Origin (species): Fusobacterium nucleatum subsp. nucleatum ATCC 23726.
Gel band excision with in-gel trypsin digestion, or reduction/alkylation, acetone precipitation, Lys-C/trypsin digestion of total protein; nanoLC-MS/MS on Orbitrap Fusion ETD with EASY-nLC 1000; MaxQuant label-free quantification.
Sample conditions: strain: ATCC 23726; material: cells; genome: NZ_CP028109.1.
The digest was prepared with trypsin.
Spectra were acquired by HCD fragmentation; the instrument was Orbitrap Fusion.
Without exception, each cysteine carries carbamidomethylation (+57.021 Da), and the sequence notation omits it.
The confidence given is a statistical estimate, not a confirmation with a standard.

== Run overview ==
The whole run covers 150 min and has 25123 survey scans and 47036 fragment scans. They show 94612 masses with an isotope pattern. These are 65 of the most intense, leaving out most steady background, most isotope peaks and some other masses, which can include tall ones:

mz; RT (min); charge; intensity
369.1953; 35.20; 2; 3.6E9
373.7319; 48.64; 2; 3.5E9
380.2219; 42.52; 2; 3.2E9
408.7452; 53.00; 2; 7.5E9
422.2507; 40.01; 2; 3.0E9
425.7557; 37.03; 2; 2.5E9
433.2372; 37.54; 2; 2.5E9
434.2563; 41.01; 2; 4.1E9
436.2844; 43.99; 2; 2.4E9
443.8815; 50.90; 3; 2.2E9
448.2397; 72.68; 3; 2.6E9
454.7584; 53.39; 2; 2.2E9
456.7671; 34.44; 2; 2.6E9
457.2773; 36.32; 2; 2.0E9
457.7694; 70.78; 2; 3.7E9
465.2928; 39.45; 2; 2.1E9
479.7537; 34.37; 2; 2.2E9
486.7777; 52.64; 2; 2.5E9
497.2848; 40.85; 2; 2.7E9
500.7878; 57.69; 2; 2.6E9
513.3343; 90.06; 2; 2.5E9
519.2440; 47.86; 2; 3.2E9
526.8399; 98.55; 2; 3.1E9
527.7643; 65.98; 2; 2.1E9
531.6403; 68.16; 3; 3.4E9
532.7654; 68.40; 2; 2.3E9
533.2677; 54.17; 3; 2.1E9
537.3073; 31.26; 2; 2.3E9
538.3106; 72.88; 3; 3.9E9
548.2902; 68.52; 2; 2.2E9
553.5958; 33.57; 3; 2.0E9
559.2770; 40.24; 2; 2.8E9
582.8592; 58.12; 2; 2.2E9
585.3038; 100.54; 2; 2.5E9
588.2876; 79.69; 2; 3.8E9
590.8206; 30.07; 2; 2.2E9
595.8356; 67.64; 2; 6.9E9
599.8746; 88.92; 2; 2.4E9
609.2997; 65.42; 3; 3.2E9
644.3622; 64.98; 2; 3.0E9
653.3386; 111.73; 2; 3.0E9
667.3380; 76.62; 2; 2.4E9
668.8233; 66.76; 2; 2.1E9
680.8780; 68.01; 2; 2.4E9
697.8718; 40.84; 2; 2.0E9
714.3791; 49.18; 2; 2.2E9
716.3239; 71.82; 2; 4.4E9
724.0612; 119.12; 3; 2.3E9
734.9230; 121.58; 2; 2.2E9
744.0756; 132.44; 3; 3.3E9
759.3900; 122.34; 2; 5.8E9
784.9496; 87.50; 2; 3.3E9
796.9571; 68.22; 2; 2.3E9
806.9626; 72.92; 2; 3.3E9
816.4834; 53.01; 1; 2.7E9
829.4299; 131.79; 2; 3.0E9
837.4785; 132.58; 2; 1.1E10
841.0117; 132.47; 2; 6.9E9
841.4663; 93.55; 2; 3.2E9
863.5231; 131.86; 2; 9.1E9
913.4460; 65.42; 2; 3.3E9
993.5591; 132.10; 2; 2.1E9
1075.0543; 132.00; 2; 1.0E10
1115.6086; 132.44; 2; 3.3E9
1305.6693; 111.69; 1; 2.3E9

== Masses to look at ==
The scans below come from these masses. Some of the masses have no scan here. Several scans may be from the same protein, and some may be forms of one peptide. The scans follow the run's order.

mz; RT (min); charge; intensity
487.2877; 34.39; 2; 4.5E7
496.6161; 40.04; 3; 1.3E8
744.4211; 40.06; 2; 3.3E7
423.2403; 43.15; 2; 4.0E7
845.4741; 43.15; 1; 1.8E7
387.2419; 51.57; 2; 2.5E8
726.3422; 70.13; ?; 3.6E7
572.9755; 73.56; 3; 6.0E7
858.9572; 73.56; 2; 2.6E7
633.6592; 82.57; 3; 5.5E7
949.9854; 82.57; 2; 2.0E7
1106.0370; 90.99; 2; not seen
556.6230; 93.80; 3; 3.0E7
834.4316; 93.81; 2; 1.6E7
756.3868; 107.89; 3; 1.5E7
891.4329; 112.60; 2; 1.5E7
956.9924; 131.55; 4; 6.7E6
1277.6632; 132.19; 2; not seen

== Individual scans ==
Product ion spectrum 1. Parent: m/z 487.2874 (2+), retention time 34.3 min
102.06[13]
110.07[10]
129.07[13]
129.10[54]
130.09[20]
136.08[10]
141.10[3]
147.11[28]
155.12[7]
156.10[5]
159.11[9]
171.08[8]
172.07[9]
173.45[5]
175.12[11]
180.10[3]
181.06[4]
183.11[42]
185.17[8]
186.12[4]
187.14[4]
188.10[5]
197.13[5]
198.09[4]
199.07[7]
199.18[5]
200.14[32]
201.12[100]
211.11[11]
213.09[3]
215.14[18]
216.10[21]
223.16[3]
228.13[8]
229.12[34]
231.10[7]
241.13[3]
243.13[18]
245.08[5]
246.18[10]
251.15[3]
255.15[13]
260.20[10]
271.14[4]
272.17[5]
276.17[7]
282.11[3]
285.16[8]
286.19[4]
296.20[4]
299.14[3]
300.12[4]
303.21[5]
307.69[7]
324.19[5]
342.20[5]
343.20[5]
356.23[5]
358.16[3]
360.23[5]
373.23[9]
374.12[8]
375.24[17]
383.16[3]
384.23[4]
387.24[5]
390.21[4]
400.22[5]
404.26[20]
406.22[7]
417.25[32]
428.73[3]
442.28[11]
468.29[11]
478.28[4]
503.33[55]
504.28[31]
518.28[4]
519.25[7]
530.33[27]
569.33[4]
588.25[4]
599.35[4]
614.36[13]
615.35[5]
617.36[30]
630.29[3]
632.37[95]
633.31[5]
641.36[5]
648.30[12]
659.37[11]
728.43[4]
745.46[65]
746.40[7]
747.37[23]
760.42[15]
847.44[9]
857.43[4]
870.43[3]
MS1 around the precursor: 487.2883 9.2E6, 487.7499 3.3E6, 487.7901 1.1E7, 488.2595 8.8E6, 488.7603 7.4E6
Suggested sequence: EVIEVTRK
Chance of being right: 99%
Protein: UDP-glucose 4-epimerase (galE, D5RCY1)
Fragment ions: 102.06: a1, 129.10: y1-H2O, 130.09: y1-NH3, 147.11: y1, 201.12: a2, 211.11: b2-H2O, 215.14: internal IE-CO, 229.12: b2, 243.13: internal IE, 286.19: y2-NH3, 303.21: y2, 307.69: y5-H2O++, 324.19: b3-H2O, 342.20: b3, 373.23: y6++, 387.24: y3-NH3, 404.26: y3, 478.28: precursor-H2O++, 503.33: y4, 614.36: y5-H2O, 615.35: y5-NH3, 632.37: y5, 728.43: y6-NH3, 745.46: y6
Likely interfering peptide: TNTEIGNVK, 2+, precursor 488.26. Ions: 216.10: b2, 246.18: y2, 360.23: y3, 417.25: y4, 530.33: y5, 659.37: y6, 760.42: y7

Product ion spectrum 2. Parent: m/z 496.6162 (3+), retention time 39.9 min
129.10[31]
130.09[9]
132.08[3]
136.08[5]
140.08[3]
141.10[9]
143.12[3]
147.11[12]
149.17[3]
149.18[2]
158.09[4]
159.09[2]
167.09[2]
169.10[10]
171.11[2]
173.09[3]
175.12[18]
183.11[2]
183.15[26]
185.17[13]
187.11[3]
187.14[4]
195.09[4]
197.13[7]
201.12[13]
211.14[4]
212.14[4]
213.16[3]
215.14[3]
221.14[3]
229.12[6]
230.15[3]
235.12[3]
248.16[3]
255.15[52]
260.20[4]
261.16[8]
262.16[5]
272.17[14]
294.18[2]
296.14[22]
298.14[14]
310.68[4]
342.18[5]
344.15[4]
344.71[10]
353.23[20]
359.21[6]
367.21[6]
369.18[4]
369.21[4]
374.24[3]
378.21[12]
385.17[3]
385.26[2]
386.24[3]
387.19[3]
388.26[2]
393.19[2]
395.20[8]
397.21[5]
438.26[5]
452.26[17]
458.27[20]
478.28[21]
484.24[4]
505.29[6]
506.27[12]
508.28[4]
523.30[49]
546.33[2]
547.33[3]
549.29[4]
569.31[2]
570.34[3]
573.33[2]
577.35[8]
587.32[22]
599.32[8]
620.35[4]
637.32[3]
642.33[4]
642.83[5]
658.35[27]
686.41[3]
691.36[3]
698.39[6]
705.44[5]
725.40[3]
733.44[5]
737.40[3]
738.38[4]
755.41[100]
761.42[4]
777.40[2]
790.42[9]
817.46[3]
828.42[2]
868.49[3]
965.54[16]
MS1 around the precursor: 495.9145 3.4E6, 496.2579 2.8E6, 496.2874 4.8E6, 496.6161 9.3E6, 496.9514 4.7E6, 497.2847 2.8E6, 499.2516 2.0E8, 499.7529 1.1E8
Suggested sequence: KVTGHPIPAEVSPR
Chance of being right: 98%
Protein: UDP-glucose 4-epimerase (galE, D5RCY1)
Fragment ions: 141.10: internal PA-CO, 158.09: y1-NH3, 167.09: internal GH-CO, 169.10: internal PA, 175.12: y1, 183.11: internal VT-H2O, 187.11: internal VS, 195.09: internal GH, 201.12: internal VT, 211.14: b2-NH3, 229.12: internal EV, 235.12: internal HP, 255.15: y2-NH3, 262.16: b5++, 272.17: y2, 296.14: internal TGH, 298.14: internal PAE, 310.68: b6++, 342.18: y3-NH3, 359.21: y3, 369.21: b4-NH3, 378.21: y7++, 386.24: b4, 387.19: internal AEVS, 393.19: internal TGHP, 395.20: internal VTGH, 397.21: internal PAEV, 458.27: y4, 484.24: internal PAEVS, 505.29: b5-H2O, 506.27: b5-NH3, 508.28: internal PIPAE, 523.30: b5, 569.31: y5-H2O, 587.32: y5, 620.35: b6, 658.35: y6, 705.44: a7, 733.44: b7, 737.40: y7-H2O, 738.38: y7-NH3, 755.41: y7, 868.49: y8, 965.54: y9

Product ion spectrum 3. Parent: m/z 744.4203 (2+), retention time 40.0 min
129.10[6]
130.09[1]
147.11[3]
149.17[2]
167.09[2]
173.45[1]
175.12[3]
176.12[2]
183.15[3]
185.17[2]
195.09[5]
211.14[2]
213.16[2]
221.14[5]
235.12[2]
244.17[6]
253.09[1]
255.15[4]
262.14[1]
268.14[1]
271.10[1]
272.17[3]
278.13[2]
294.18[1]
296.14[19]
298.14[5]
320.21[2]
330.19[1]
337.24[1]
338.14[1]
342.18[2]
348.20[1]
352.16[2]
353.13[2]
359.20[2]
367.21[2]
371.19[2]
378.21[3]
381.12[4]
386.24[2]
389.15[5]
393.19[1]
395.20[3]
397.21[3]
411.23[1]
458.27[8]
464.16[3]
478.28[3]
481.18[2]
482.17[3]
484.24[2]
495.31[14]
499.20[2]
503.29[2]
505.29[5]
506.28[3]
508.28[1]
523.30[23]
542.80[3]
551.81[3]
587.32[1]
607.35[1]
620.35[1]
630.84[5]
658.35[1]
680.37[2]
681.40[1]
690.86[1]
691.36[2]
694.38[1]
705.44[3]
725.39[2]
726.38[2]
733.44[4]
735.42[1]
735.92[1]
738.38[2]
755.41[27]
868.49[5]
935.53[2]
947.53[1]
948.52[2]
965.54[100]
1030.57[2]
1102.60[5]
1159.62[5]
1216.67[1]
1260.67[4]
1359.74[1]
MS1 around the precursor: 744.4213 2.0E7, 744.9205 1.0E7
The same neutral mass as scan 2, in a different charge state and at about the same time. Recurring here: that scan's y3, y4, y5, y6, y7, y7++, y8 and y9.
Suggested sequence: KVTGHPIPAEVSPR
Chance of being right: 99%
Protein: UDP-glucose 4-epimerase (galE, D5RCY1)
Fragment ions: 167.09: internal GH-CO, 175.12: y1, 195.09: internal GH, 211.14: b2-NH3, 235.12: internal HP, 255.15: y2-NH3, 272.17: y2, 278.13: internal TGH-H2O, 296.14: internal TGH, 298.14: internal PAE, 342.18: y3-NH3, 348.20: internal HPI, 359.20: y3, 378.21: y7++, 386.24: b4, 393.19: internal TGHP, 395.20: internal VTGH, 397.21: internal PAEV, 411.23: internal IPAE, 458.27: y4, 484.24: internal PAEVS, 495.31: a5, 505.29: b5-H2O, 506.28: b5-NH3, 508.28: internal PIPAE, 523.30: b5, 542.80: y10-H2O++, 551.81: y10++, 587.32: y5, 607.35: internal PIPAEV, 620.35: b6, 630.84: y12++, 658.35: y6, 680.37: y13++, 705.44: a7, 733.44: b7, 735.42: precursor-H2O++, 735.92: precursor-NH3++, 738.38: y7-NH3, 755.41: y7, 868.49: y8, 947.53: y9-H2O, 948.52: y9-NH3, 965.54: y9, 1030.57: b10, 1102.60: y10, 1159.62: y11, 1216.67: b12, 1260.67: y12, 1359.74: y13

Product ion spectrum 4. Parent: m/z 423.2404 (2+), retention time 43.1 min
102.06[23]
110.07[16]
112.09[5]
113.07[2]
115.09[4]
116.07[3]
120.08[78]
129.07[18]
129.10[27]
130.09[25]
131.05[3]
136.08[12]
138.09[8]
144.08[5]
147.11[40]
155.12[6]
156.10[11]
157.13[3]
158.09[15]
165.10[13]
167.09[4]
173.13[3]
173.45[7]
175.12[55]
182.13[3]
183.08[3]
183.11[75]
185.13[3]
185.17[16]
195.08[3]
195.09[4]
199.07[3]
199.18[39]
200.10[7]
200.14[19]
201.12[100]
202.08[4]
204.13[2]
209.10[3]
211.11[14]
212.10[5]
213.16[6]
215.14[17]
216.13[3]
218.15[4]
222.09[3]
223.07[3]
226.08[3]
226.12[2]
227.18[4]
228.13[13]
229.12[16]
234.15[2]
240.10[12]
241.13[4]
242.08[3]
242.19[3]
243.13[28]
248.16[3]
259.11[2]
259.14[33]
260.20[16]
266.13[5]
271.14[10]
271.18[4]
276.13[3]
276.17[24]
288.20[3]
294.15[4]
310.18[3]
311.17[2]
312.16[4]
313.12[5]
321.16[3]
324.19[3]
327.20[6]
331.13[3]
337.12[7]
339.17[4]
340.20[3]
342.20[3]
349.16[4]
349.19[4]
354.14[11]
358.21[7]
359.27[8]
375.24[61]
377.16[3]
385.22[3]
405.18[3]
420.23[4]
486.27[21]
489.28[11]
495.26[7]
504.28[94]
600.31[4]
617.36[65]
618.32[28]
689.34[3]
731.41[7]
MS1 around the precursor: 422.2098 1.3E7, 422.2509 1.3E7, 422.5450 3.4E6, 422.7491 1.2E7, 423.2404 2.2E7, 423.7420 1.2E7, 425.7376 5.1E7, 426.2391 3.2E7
Against scan 1, the neutral mass is about 128.09 Da lighter. Shared peaks include scan 1's b2 and b3. Moved by the same mass: scan 1's y2 to 175.12 (y1 here), y3 to 276.17 (y2 here), y4 to 375.24 (y3 here), y5 to 504.28 (y4 here), y6 to 617.36 (y5 here).
Suggested sequence: EVIEVTR
Chance of being right: 95%
Protein: UDP-glucose 4-epimerase (galE, D5RCY1)
Fragment ions: 102.06: a1, 112.09: imm. R-NH3, 158.09: y1-NH3, 175.12: y1, 185.17: internal VI-CO, 201.12: a2, 211.11: b2-H2O, 213.16: internal VI, 215.14: internal IE-CO, 229.12: b2, 243.13: internal IE, 259.14: y2-NH3, 276.17: y2, 324.19: b3-H2O, 342.20: b3, 358.21: y3-NH3, 375.24: y3, 486.27: y4-H2O, 504.28: y4, 617.36: y5

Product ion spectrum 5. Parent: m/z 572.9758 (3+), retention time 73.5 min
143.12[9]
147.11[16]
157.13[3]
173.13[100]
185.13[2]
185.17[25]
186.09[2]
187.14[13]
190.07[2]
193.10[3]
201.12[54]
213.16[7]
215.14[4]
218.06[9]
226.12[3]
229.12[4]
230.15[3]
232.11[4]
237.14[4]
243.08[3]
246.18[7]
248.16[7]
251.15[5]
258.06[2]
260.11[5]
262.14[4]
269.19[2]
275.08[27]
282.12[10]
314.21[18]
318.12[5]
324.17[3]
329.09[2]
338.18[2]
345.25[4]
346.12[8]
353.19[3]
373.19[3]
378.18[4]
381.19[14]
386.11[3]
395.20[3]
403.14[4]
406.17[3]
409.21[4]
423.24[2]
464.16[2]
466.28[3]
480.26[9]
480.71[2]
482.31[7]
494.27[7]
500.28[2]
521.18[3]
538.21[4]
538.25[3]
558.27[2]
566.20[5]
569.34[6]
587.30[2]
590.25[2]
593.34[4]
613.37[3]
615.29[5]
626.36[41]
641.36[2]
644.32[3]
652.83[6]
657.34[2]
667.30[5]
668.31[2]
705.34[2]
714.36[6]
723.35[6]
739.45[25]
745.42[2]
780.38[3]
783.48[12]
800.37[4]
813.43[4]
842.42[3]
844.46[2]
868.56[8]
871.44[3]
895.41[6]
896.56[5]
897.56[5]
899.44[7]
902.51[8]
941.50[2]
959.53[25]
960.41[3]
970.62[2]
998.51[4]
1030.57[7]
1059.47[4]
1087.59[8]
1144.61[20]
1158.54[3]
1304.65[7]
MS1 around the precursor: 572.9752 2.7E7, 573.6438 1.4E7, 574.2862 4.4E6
Suggested sequence: SILVCGGAGYIGSHVVK
Chance of being right: 99%
Protein: UDP-glucose 4-epimerase (galE, D5RCY1)
Fragment ions: 147.11: y1, 173.13: y3++, 185.17: internal LV-CO, 186.09: internal GGA, 190.07: internal CG-CO, 201.12: b2, 213.16: internal LV, 218.06: internal CG, 232.11: internal VC-CO, 237.14: internal HV, 246.18: y2, 260.11: internal VC, 275.08: internal CGG, 282.12: internal GSH, 314.21: b3, 324.17: internal SHV, 345.25: y3, 346.12: internal CGGA, 373.19: internal LVC, 381.19: internal GSHV, 395.20: internal IGSH, 423.24: internal SHVV, 482.31: y4, 569.34: y5, 626.36: y6, 644.32: y13-NH3++, 652.83: y13++, 739.45: y7, 902.51: y8, 959.53: y9, 1030.57: y10, 1087.59: y11, 1144.61: y12, 1304.65: y13
Likely interfering peptide: TRLEILGITK, 2+, precursor 572.36. Ions: 248.16: y2, 500.28: b4, 613.37: b5, 783.48: b7, 896.56: b8

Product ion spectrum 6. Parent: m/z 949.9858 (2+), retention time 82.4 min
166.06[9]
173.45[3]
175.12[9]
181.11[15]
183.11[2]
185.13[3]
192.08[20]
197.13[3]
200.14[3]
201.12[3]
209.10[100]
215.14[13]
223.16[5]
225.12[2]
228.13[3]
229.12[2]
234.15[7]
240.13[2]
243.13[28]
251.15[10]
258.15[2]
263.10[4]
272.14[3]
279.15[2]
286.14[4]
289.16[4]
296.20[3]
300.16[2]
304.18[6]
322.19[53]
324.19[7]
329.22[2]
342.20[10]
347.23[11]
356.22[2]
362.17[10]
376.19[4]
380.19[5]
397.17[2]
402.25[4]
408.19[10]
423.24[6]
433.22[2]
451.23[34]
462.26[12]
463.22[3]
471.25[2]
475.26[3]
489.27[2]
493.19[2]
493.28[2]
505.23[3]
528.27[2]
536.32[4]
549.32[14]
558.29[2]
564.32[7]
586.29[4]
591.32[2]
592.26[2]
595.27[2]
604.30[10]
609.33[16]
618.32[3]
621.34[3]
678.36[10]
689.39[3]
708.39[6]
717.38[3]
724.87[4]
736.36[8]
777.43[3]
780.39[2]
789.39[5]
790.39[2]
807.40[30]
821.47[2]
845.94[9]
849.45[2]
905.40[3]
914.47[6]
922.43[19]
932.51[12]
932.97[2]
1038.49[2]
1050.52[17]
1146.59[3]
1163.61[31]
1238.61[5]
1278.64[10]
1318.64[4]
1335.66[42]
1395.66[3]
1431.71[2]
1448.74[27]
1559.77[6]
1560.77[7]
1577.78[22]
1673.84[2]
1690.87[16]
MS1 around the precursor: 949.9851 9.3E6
Suggested sequence: AHLELGDLKDEEFLNR
Chance of being right: 99%
Protein: UDP-glucose 4-epimerase (galE, D5RCY1)
Fragment ions: 175.12: y1, 181.11: a2, 200.14: internal LN-CO, 201.12: internal DL-CO, 209.10: b2, 215.14: internal LE-CO, 223.16: internal HL-CO, 225.12: internal LE-H2O, 228.13: internal LN, 229.12: internal DL, 243.13: internal LE, 251.15: internal HL, 272.14: y2-NH3, 286.14: internal LGD, 289.16: y2, 300.16: internal ELG, 304.18: b3-H2O, 322.19: b3, 356.22: internal LEL, 380.19: internal HLE, 402.25: y3, 423.24: a4, 433.22: b4-H2O, 451.23: b4, 489.27: b9++, 493.28: internal HLEL, 536.32: a5, 549.32: y4, 564.32: b5, 621.34: b6, 678.36: y5, 724.87: y12++, 736.36: b7, 780.39: y13-H2O++, 789.39: y13++, 807.40: y6, 845.94: y14++, 849.45: b8, 905.40: y7-NH3, 914.47: y15++, 922.43: y7, 1050.52: y8, 1146.59: y9-NH3, 1163.61: y9, 1278.64: y10, 1318.64: y11-NH3, 1335.66: y11, 1431.71: y12-NH3, 1448.74: y12, 1559.77: y13-H2O, 1560.77: y13-H2O isotope, 1577.78: y13, 1673.84: y14-NH3, 1690.87: y14

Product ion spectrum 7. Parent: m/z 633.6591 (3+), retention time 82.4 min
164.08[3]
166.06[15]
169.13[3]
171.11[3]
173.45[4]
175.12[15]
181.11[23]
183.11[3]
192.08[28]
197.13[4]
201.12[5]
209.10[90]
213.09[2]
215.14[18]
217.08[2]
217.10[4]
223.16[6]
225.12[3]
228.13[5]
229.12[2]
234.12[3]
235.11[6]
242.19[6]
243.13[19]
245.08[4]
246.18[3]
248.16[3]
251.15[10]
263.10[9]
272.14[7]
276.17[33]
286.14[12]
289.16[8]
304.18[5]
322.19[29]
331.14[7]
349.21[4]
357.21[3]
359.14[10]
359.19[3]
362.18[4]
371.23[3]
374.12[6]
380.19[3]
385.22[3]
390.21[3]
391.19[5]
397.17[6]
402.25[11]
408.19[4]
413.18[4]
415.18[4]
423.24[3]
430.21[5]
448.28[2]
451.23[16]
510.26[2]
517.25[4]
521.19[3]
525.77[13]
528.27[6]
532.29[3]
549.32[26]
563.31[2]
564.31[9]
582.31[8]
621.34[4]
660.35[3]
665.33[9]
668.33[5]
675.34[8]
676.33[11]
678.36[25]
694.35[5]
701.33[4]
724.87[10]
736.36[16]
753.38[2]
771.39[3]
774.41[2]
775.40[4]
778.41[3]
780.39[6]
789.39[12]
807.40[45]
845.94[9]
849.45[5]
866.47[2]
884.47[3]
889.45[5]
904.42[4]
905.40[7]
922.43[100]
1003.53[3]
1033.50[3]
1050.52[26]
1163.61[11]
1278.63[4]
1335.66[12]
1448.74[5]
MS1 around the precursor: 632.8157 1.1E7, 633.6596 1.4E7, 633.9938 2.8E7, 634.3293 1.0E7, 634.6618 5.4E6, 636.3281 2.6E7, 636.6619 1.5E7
Same neutral mass as scan 6, in a different charge state and at about the same time. Recurring here: scan 6's y8, y9, y10, y11, y12, y12++, y13++ and y14++.
Suggested sequence: AHLELGDLKDEEFLNR
Chance of being right: 99%
Protein: UDP-glucose 4-epimerase (galE, D5RCY1)
Fragment ions: 171.11: internal LG, 175.12: y1, 181.11: a2, 201.12: internal DL-CO, 209.10: b2, 215.14: internal LE-CO, 217.08: internal DE-CO, 223.16: internal HL-CO, 225.12: internal LE-H2O, 228.13: internal LN, 229.12: internal DL, 242.19: internal LK, 243.13: internal LE, 245.08: internal DE, 251.15: internal HL, 272.14: y2-NH3, 286.14: internal LGD, 289.16: y2, 304.18: b3-H2O, 322.19: b3, 357.21: internal DLK, 362.18: internal HLE-H2O, 374.12: internal DEE, 380.19: internal HLE, 385.22: y3-NH3, 402.25: y3, 415.18: internal ELGD, 423.24: a4, 451.23: b4, 517.25: y8-NH3++, 521.19: internal DEEF, 525.77: y8++, 532.29: y4-NH3, 549.32: y4, 564.31: b5, 582.31: y9++, 621.34: b6, 660.35: y5-H2O, 668.33: y11++, 678.36: y5, 724.87: y12++, 736.36: b7, 780.39: y13-H2O++, 789.39: y13++, 807.40: y6, 845.94: y14++, 849.45: b8, 904.42: y7-H2O, 905.40: y7-NH3, 922.43: y7, 1033.50: y8-NH3, 1050.52: y8, 1163.61: y9, 1278.63: y10, 1335.66: y11, 1448.74: y12

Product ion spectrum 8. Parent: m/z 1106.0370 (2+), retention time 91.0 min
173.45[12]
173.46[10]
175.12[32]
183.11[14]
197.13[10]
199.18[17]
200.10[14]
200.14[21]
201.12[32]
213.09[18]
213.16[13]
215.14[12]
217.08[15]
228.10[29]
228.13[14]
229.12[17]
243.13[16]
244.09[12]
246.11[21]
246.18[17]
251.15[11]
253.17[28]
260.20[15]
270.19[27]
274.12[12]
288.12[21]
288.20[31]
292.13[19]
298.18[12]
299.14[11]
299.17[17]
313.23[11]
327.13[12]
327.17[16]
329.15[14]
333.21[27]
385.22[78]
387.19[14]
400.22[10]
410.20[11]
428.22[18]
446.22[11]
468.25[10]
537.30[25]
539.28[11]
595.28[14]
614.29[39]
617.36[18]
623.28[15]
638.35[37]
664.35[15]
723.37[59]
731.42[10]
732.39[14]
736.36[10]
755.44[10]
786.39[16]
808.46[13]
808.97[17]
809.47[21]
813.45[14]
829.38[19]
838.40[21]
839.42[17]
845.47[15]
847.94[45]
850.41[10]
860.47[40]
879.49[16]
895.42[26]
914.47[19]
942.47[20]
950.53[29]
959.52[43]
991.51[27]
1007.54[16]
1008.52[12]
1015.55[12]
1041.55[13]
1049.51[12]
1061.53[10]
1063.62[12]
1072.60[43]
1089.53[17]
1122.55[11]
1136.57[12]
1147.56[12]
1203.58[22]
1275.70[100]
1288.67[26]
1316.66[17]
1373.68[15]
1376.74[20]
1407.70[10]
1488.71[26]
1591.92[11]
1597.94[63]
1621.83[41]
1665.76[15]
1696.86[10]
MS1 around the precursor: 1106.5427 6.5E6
Suggested sequence: LRDGGDSQIFNLGN(deam)GEGFSVK
Chance of being right: 99%
Protein: UDP-glucose 4-epimerase (galE, D5RCY1) (or a close relative)
Fragment ions: 244.09: internal GEG, 246.18: y2, 253.17: b2-NH3, 270.19: b2, 274.12: internal GFS-H2O, 292.13: internal GFS, 333.21: y3, 385.22: b3, 537.30: y5, 614.29: b6, 723.37: y7, 829.38: b8, 838.40: y8, 895.42: y9, 914.47: a9, 942.47: b9, 1061.53: a10, 1089.53: b10, 1122.55: y11, 1203.58: b11, 1288.67: a12, 1316.66: b12, 1373.68: b13, 1488.71: b14

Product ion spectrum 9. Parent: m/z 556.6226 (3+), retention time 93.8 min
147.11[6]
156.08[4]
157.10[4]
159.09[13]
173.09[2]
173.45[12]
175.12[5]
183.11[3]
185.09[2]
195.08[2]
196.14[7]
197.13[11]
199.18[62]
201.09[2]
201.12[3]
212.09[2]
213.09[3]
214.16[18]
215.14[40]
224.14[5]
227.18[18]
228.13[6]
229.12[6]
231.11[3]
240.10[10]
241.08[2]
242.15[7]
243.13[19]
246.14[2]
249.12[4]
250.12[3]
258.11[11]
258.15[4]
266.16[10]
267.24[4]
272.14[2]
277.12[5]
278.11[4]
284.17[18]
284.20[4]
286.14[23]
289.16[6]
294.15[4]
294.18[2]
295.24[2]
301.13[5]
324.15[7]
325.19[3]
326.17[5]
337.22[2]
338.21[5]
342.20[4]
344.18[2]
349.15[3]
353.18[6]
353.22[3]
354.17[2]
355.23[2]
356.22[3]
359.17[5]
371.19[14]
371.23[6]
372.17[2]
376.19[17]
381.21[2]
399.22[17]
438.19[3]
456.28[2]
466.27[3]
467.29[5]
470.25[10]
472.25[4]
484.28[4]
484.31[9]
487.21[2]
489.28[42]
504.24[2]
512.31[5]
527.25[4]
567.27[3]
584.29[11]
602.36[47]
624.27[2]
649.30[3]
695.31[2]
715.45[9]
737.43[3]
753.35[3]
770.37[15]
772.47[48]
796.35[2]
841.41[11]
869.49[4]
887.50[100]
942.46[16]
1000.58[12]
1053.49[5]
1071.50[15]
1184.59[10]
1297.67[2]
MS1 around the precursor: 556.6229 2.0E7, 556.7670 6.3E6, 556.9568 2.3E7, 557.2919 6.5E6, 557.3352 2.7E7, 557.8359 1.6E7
Suggested sequence: LEQIIETAWNWHK
Chance of being right: 99%
Protein: UDP-glucose 4-epimerase (galE, D5RCY1)
Fragment ions: 147.11: y1, 159.09: imm. W, 215.14: a2, 243.13: b2, 266.16: y2-H2O, 284.17: y2, 326.17: internal IET-H2O, 338.21: internal IIE-H2O, 344.18: internal IET, 353.18: b3-H2O, 354.17: b3-NH3, 355.23: internal QII, 356.22: internal IIE, 371.19: b3, 372.17: internal AWN, 438.19: internal NWH, 456.28: a4, 466.27: b4-H2O, 470.25: y3, 484.28: b4, 487.21: internal WNW, 527.25: y8-H2O++, 567.27: y4-NH3, 584.29: y4, 624.27: internal WNWH, 753.35: y5-NH3, 770.37: y5, 841.41: y6, 942.46: y7, 1053.49: y8-H2O, 1071.50: y8, 1184.59: y9, 1297.67: y10
Likely interfering peptide: LLDGLILSGGR, 2+, precursor 557.34. Ions: 175.12: y1, 227.18: b2, 289.16: y3, 342.20: b3, 376.19: y4, 399.22: b4, 489.28: y5, 512.31: b5, 602.36: y6, 715.45: y7, 772.47: y8, 887.50: y9, 1000.58: y10

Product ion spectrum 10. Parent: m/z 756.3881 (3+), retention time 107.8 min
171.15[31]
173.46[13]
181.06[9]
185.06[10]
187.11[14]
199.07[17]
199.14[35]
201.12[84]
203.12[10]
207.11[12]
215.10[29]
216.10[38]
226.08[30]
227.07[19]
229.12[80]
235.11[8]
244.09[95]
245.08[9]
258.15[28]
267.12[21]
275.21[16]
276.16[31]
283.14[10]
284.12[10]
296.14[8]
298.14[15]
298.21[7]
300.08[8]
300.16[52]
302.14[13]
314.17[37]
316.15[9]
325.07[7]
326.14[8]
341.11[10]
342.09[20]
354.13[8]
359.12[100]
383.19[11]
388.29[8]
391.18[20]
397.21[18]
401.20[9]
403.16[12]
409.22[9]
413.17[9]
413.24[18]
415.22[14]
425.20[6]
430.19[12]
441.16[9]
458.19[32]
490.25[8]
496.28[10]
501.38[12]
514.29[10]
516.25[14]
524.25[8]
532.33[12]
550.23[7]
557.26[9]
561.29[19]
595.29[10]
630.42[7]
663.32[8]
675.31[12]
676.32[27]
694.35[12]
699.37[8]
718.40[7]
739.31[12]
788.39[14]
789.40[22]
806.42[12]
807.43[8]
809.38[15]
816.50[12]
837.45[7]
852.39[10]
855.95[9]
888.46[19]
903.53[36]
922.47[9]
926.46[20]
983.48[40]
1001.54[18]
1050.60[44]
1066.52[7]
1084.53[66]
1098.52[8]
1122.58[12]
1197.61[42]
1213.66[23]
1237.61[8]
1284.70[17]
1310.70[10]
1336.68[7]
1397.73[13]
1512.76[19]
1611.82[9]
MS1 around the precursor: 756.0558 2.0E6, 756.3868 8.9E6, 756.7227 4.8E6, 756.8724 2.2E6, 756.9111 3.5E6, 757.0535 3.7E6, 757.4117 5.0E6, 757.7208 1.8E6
Suggested sequence: NEDVVVVDSLITGHIDAVDEK
Chance of being right: 99%
Protein: UDP-glucose 4-epimerase (galE, D5RCY1)
Fragment ions: 171.15: internal VV-CO, 187.11: internal DV-CO, 199.14: internal VV, 201.12: internal SL, 215.10: internal DV, 216.10: a2, 226.08: b2-H2O, 227.07: b2-NH3, 244.09: b2, 245.08: internal ED, 258.15: y2-H2O, 276.16: y2, 284.12: internal VDS-H2O, 296.14: internal TGH, 298.14: internal DSL-H2O, 298.21: internal VVV, 302.14: internal VDS, 314.17: internal DVV, 316.15: internal DSL, 341.11: b3-H2O, 342.09: b3-NH3, 359.12: b3, 391.18: y3, 401.20: internal VVDS, 409.22: internal ITGH, 413.24: internal DVVV, 415.22: internal VDSL, 430.19: a4, 441.16: b4-NH3, 458.19: b4, 490.25: y4, 557.26: b5, 561.29: y5, 676.32: y6, 699.37: y13++, 789.40: y7, 806.42: y15++, 855.95: y16++, 926.46: y8, 983.48: y9, 1066.52: y10-H2O, 1084.53: y10, 1197.61: y11, 1310.70: y12, 1397.73: y13, 1512.76: y14, 1611.82: y15
Likely interfering peptide: DLAYFSWELIKK, 2+, precursor 756.91. Ions: 229.12: b2, 275.21: y2, 300.16: b3, 388.29: y3, 501.38: y4, 630.42: y5, 816.50: y6, 903.53: y7, 1050.60: y8, 1213.66: y9, 1284.70: y10

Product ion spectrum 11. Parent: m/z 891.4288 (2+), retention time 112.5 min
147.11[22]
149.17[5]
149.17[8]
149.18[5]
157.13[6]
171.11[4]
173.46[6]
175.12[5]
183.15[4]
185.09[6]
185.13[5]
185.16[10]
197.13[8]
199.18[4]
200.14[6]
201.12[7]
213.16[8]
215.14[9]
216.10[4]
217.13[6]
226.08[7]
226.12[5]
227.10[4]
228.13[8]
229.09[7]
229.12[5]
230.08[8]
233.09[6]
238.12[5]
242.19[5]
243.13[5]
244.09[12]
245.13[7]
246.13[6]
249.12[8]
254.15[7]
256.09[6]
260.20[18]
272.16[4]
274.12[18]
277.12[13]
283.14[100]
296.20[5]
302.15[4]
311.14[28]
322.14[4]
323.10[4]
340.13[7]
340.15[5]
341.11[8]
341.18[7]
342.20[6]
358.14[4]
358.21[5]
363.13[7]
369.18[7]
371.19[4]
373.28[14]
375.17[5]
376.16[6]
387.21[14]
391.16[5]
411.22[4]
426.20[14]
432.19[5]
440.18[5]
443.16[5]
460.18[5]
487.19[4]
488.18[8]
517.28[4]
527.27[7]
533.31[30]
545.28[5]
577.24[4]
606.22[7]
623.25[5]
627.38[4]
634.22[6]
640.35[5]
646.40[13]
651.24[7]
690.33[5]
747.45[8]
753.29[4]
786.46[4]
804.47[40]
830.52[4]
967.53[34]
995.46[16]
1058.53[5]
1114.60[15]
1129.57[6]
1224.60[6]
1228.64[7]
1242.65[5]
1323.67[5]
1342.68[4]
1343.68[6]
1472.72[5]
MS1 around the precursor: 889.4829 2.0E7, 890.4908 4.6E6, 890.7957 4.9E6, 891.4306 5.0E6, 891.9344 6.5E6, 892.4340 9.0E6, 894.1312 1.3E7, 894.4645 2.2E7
Suggested sequence: YFENNFYGTLCLLK
Chance of being right: 99%
Protein: UDP-glucose 4-epimerase (galE, D5RCY1)
Fragment ions: 147.11: y1, 242.19: y2-H2O, 254.15: internal GTL-H2O, 260.20: y2, 272.16: internal GTL, 283.14: a2, 311.14: b2, 322.14: internal YGT, 340.13: internal ENN-H2O, 358.14: internal ENN, 373.28: y3, 375.17: internal TLC, 376.16: internal NNF, 387.21: internal LCL, 391.16: internal FEN, 432.19: internal GTLC, 440.18: b3, 533.31: y4, 646.40: y5, 651.24: b5-NH3, 747.45: y6, 786.46: y7-H2O, 804.47: y7, 967.53: y8, 1114.60: y9, 1228.64: y10, 1342.68: y11, 1343.68: y11 isotope

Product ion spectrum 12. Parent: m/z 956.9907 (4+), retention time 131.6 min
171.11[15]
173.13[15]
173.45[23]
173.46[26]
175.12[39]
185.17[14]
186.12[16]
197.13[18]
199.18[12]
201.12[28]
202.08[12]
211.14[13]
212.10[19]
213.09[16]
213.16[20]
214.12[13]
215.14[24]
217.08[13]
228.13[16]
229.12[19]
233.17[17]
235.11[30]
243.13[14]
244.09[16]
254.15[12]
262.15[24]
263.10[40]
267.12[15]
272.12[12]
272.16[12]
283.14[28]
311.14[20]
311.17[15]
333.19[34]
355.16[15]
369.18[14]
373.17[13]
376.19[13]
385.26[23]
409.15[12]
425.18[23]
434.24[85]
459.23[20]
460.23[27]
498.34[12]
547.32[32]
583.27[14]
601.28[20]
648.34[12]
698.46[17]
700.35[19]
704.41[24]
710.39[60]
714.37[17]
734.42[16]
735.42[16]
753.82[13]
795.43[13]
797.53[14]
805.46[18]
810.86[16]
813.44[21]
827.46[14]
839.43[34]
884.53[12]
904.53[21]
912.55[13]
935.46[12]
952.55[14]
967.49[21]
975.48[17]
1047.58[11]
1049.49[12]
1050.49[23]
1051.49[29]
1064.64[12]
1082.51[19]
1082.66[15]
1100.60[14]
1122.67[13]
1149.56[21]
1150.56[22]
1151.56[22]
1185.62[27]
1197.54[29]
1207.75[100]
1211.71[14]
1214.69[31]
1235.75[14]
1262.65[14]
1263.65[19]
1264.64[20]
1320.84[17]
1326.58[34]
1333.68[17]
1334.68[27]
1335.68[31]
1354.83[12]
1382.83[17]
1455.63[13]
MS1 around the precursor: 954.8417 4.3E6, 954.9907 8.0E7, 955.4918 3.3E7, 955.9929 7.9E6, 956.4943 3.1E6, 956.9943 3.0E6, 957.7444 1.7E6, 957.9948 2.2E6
Suggested sequence: YFNVAGAYPSGEIGEAHTCETHLIPLILQVALGQR
Chance of being right: 60%
Protein: UDP-glucose 4-epimerase (galE, D5RCY1), if the peptide is right
Fragment ions: 175.12: y1, 283.14: a2, 311.14: b2, 425.18: b3, 884.53: y8, 1207.75: y11, 1320.84: y12
Likely interfering peptide: VGDTVEVLITGLSEEEDDQEYITASR, 3+, precursor 956.79. Ions: 262.15: y2, 272.12: b3, 333.19: y3, 373.17: b4, 434.24: y4, 547.32: y5, 601.28: b6, 700.35: b7, 710.39: y6, 813.44: b8, 839.43: y7, 967.49: y8, 1082.51: y9, 1197.54: y10, 1326.58: y11, 1455.63: y12

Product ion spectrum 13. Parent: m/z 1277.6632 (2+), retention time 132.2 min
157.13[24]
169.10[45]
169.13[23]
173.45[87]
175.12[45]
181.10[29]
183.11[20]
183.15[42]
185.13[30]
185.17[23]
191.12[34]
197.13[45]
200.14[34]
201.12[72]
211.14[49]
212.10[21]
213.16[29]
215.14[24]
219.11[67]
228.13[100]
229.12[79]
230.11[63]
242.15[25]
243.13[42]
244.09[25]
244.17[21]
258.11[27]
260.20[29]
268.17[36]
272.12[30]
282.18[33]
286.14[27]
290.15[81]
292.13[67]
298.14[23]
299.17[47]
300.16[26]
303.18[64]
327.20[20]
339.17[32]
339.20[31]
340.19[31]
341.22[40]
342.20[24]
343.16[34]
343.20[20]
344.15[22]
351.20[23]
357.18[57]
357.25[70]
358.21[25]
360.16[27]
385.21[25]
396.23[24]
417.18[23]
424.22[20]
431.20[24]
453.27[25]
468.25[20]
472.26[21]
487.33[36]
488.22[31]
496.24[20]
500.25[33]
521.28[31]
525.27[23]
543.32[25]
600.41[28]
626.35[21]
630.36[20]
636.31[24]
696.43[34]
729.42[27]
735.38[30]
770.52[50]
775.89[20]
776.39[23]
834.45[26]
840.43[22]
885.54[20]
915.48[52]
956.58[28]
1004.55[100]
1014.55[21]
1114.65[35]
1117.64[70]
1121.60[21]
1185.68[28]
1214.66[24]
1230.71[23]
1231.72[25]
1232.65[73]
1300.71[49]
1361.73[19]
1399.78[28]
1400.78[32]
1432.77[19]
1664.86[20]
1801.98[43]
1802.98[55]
Suggested sequence: YQIDGVIDFAAFSLVGESVGEPLK
Chance of being right: 90%
Protein: UDP-glucose 4-epimerase (galE, D5RCY1)
Fragment ions: 260.20: y2, 292.13: b2, 357.25: y3, 543.32: y5, 729.42: y7, 915.48: y9, 1014.55: y10, 1214.66: y12, 1361.73: y13, 1432.77: y14

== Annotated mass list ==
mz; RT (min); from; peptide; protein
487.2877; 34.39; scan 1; EVIEVTRK; galE
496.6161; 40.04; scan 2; KVTGHPIPAEVSPR; galE
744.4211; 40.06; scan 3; KVTGHPIPAEVSPR; galE
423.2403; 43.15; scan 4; EVIEVTR; galE
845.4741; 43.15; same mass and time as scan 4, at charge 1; EVIEVTR; galE
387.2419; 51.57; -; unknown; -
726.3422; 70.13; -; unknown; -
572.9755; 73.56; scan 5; SILVCGGAGYIGSHVVK; galE
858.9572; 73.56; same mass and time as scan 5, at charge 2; SILVCGGAGYIGSHVVK; galE
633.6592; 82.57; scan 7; AHLELGDLKDEEFLNR; galE
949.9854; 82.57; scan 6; AHLELGDLKDEEFLNR; galE
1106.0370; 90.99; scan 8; LRDGGDSQIFNLGN(deam)GEGFSVK; galE (or a close relative)
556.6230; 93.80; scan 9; LEQIIETAWNWHK; galE
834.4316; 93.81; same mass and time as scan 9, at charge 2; LEQIIETAWNWHK; galE
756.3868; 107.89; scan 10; NEDVVVVDSLITGHIDAVDEK; galE
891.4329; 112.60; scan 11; YFENNFYGTLCLLK; galE
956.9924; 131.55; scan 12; YFNVAGAYPSGEIGEAHTCETHLIPLILQVALGQR (uncertain); galE, if the peptide is right
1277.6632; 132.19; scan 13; YQIDGVIDFAAFSLVGESVGEPLK; galE

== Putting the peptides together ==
- Scans 1, 2, 3, 4, 5, 6, 7, 8, 9, 10, 11 and 13: 10 peptides of UDP-glucose 4-epimerase (galE, D5RCY1). These scans cover residues 2-18, 24-60, 65-102, 240-281 and 309-321 of its 329 residues. 1 of the peptides could also come from a close relative. Scan 12 may belong here too.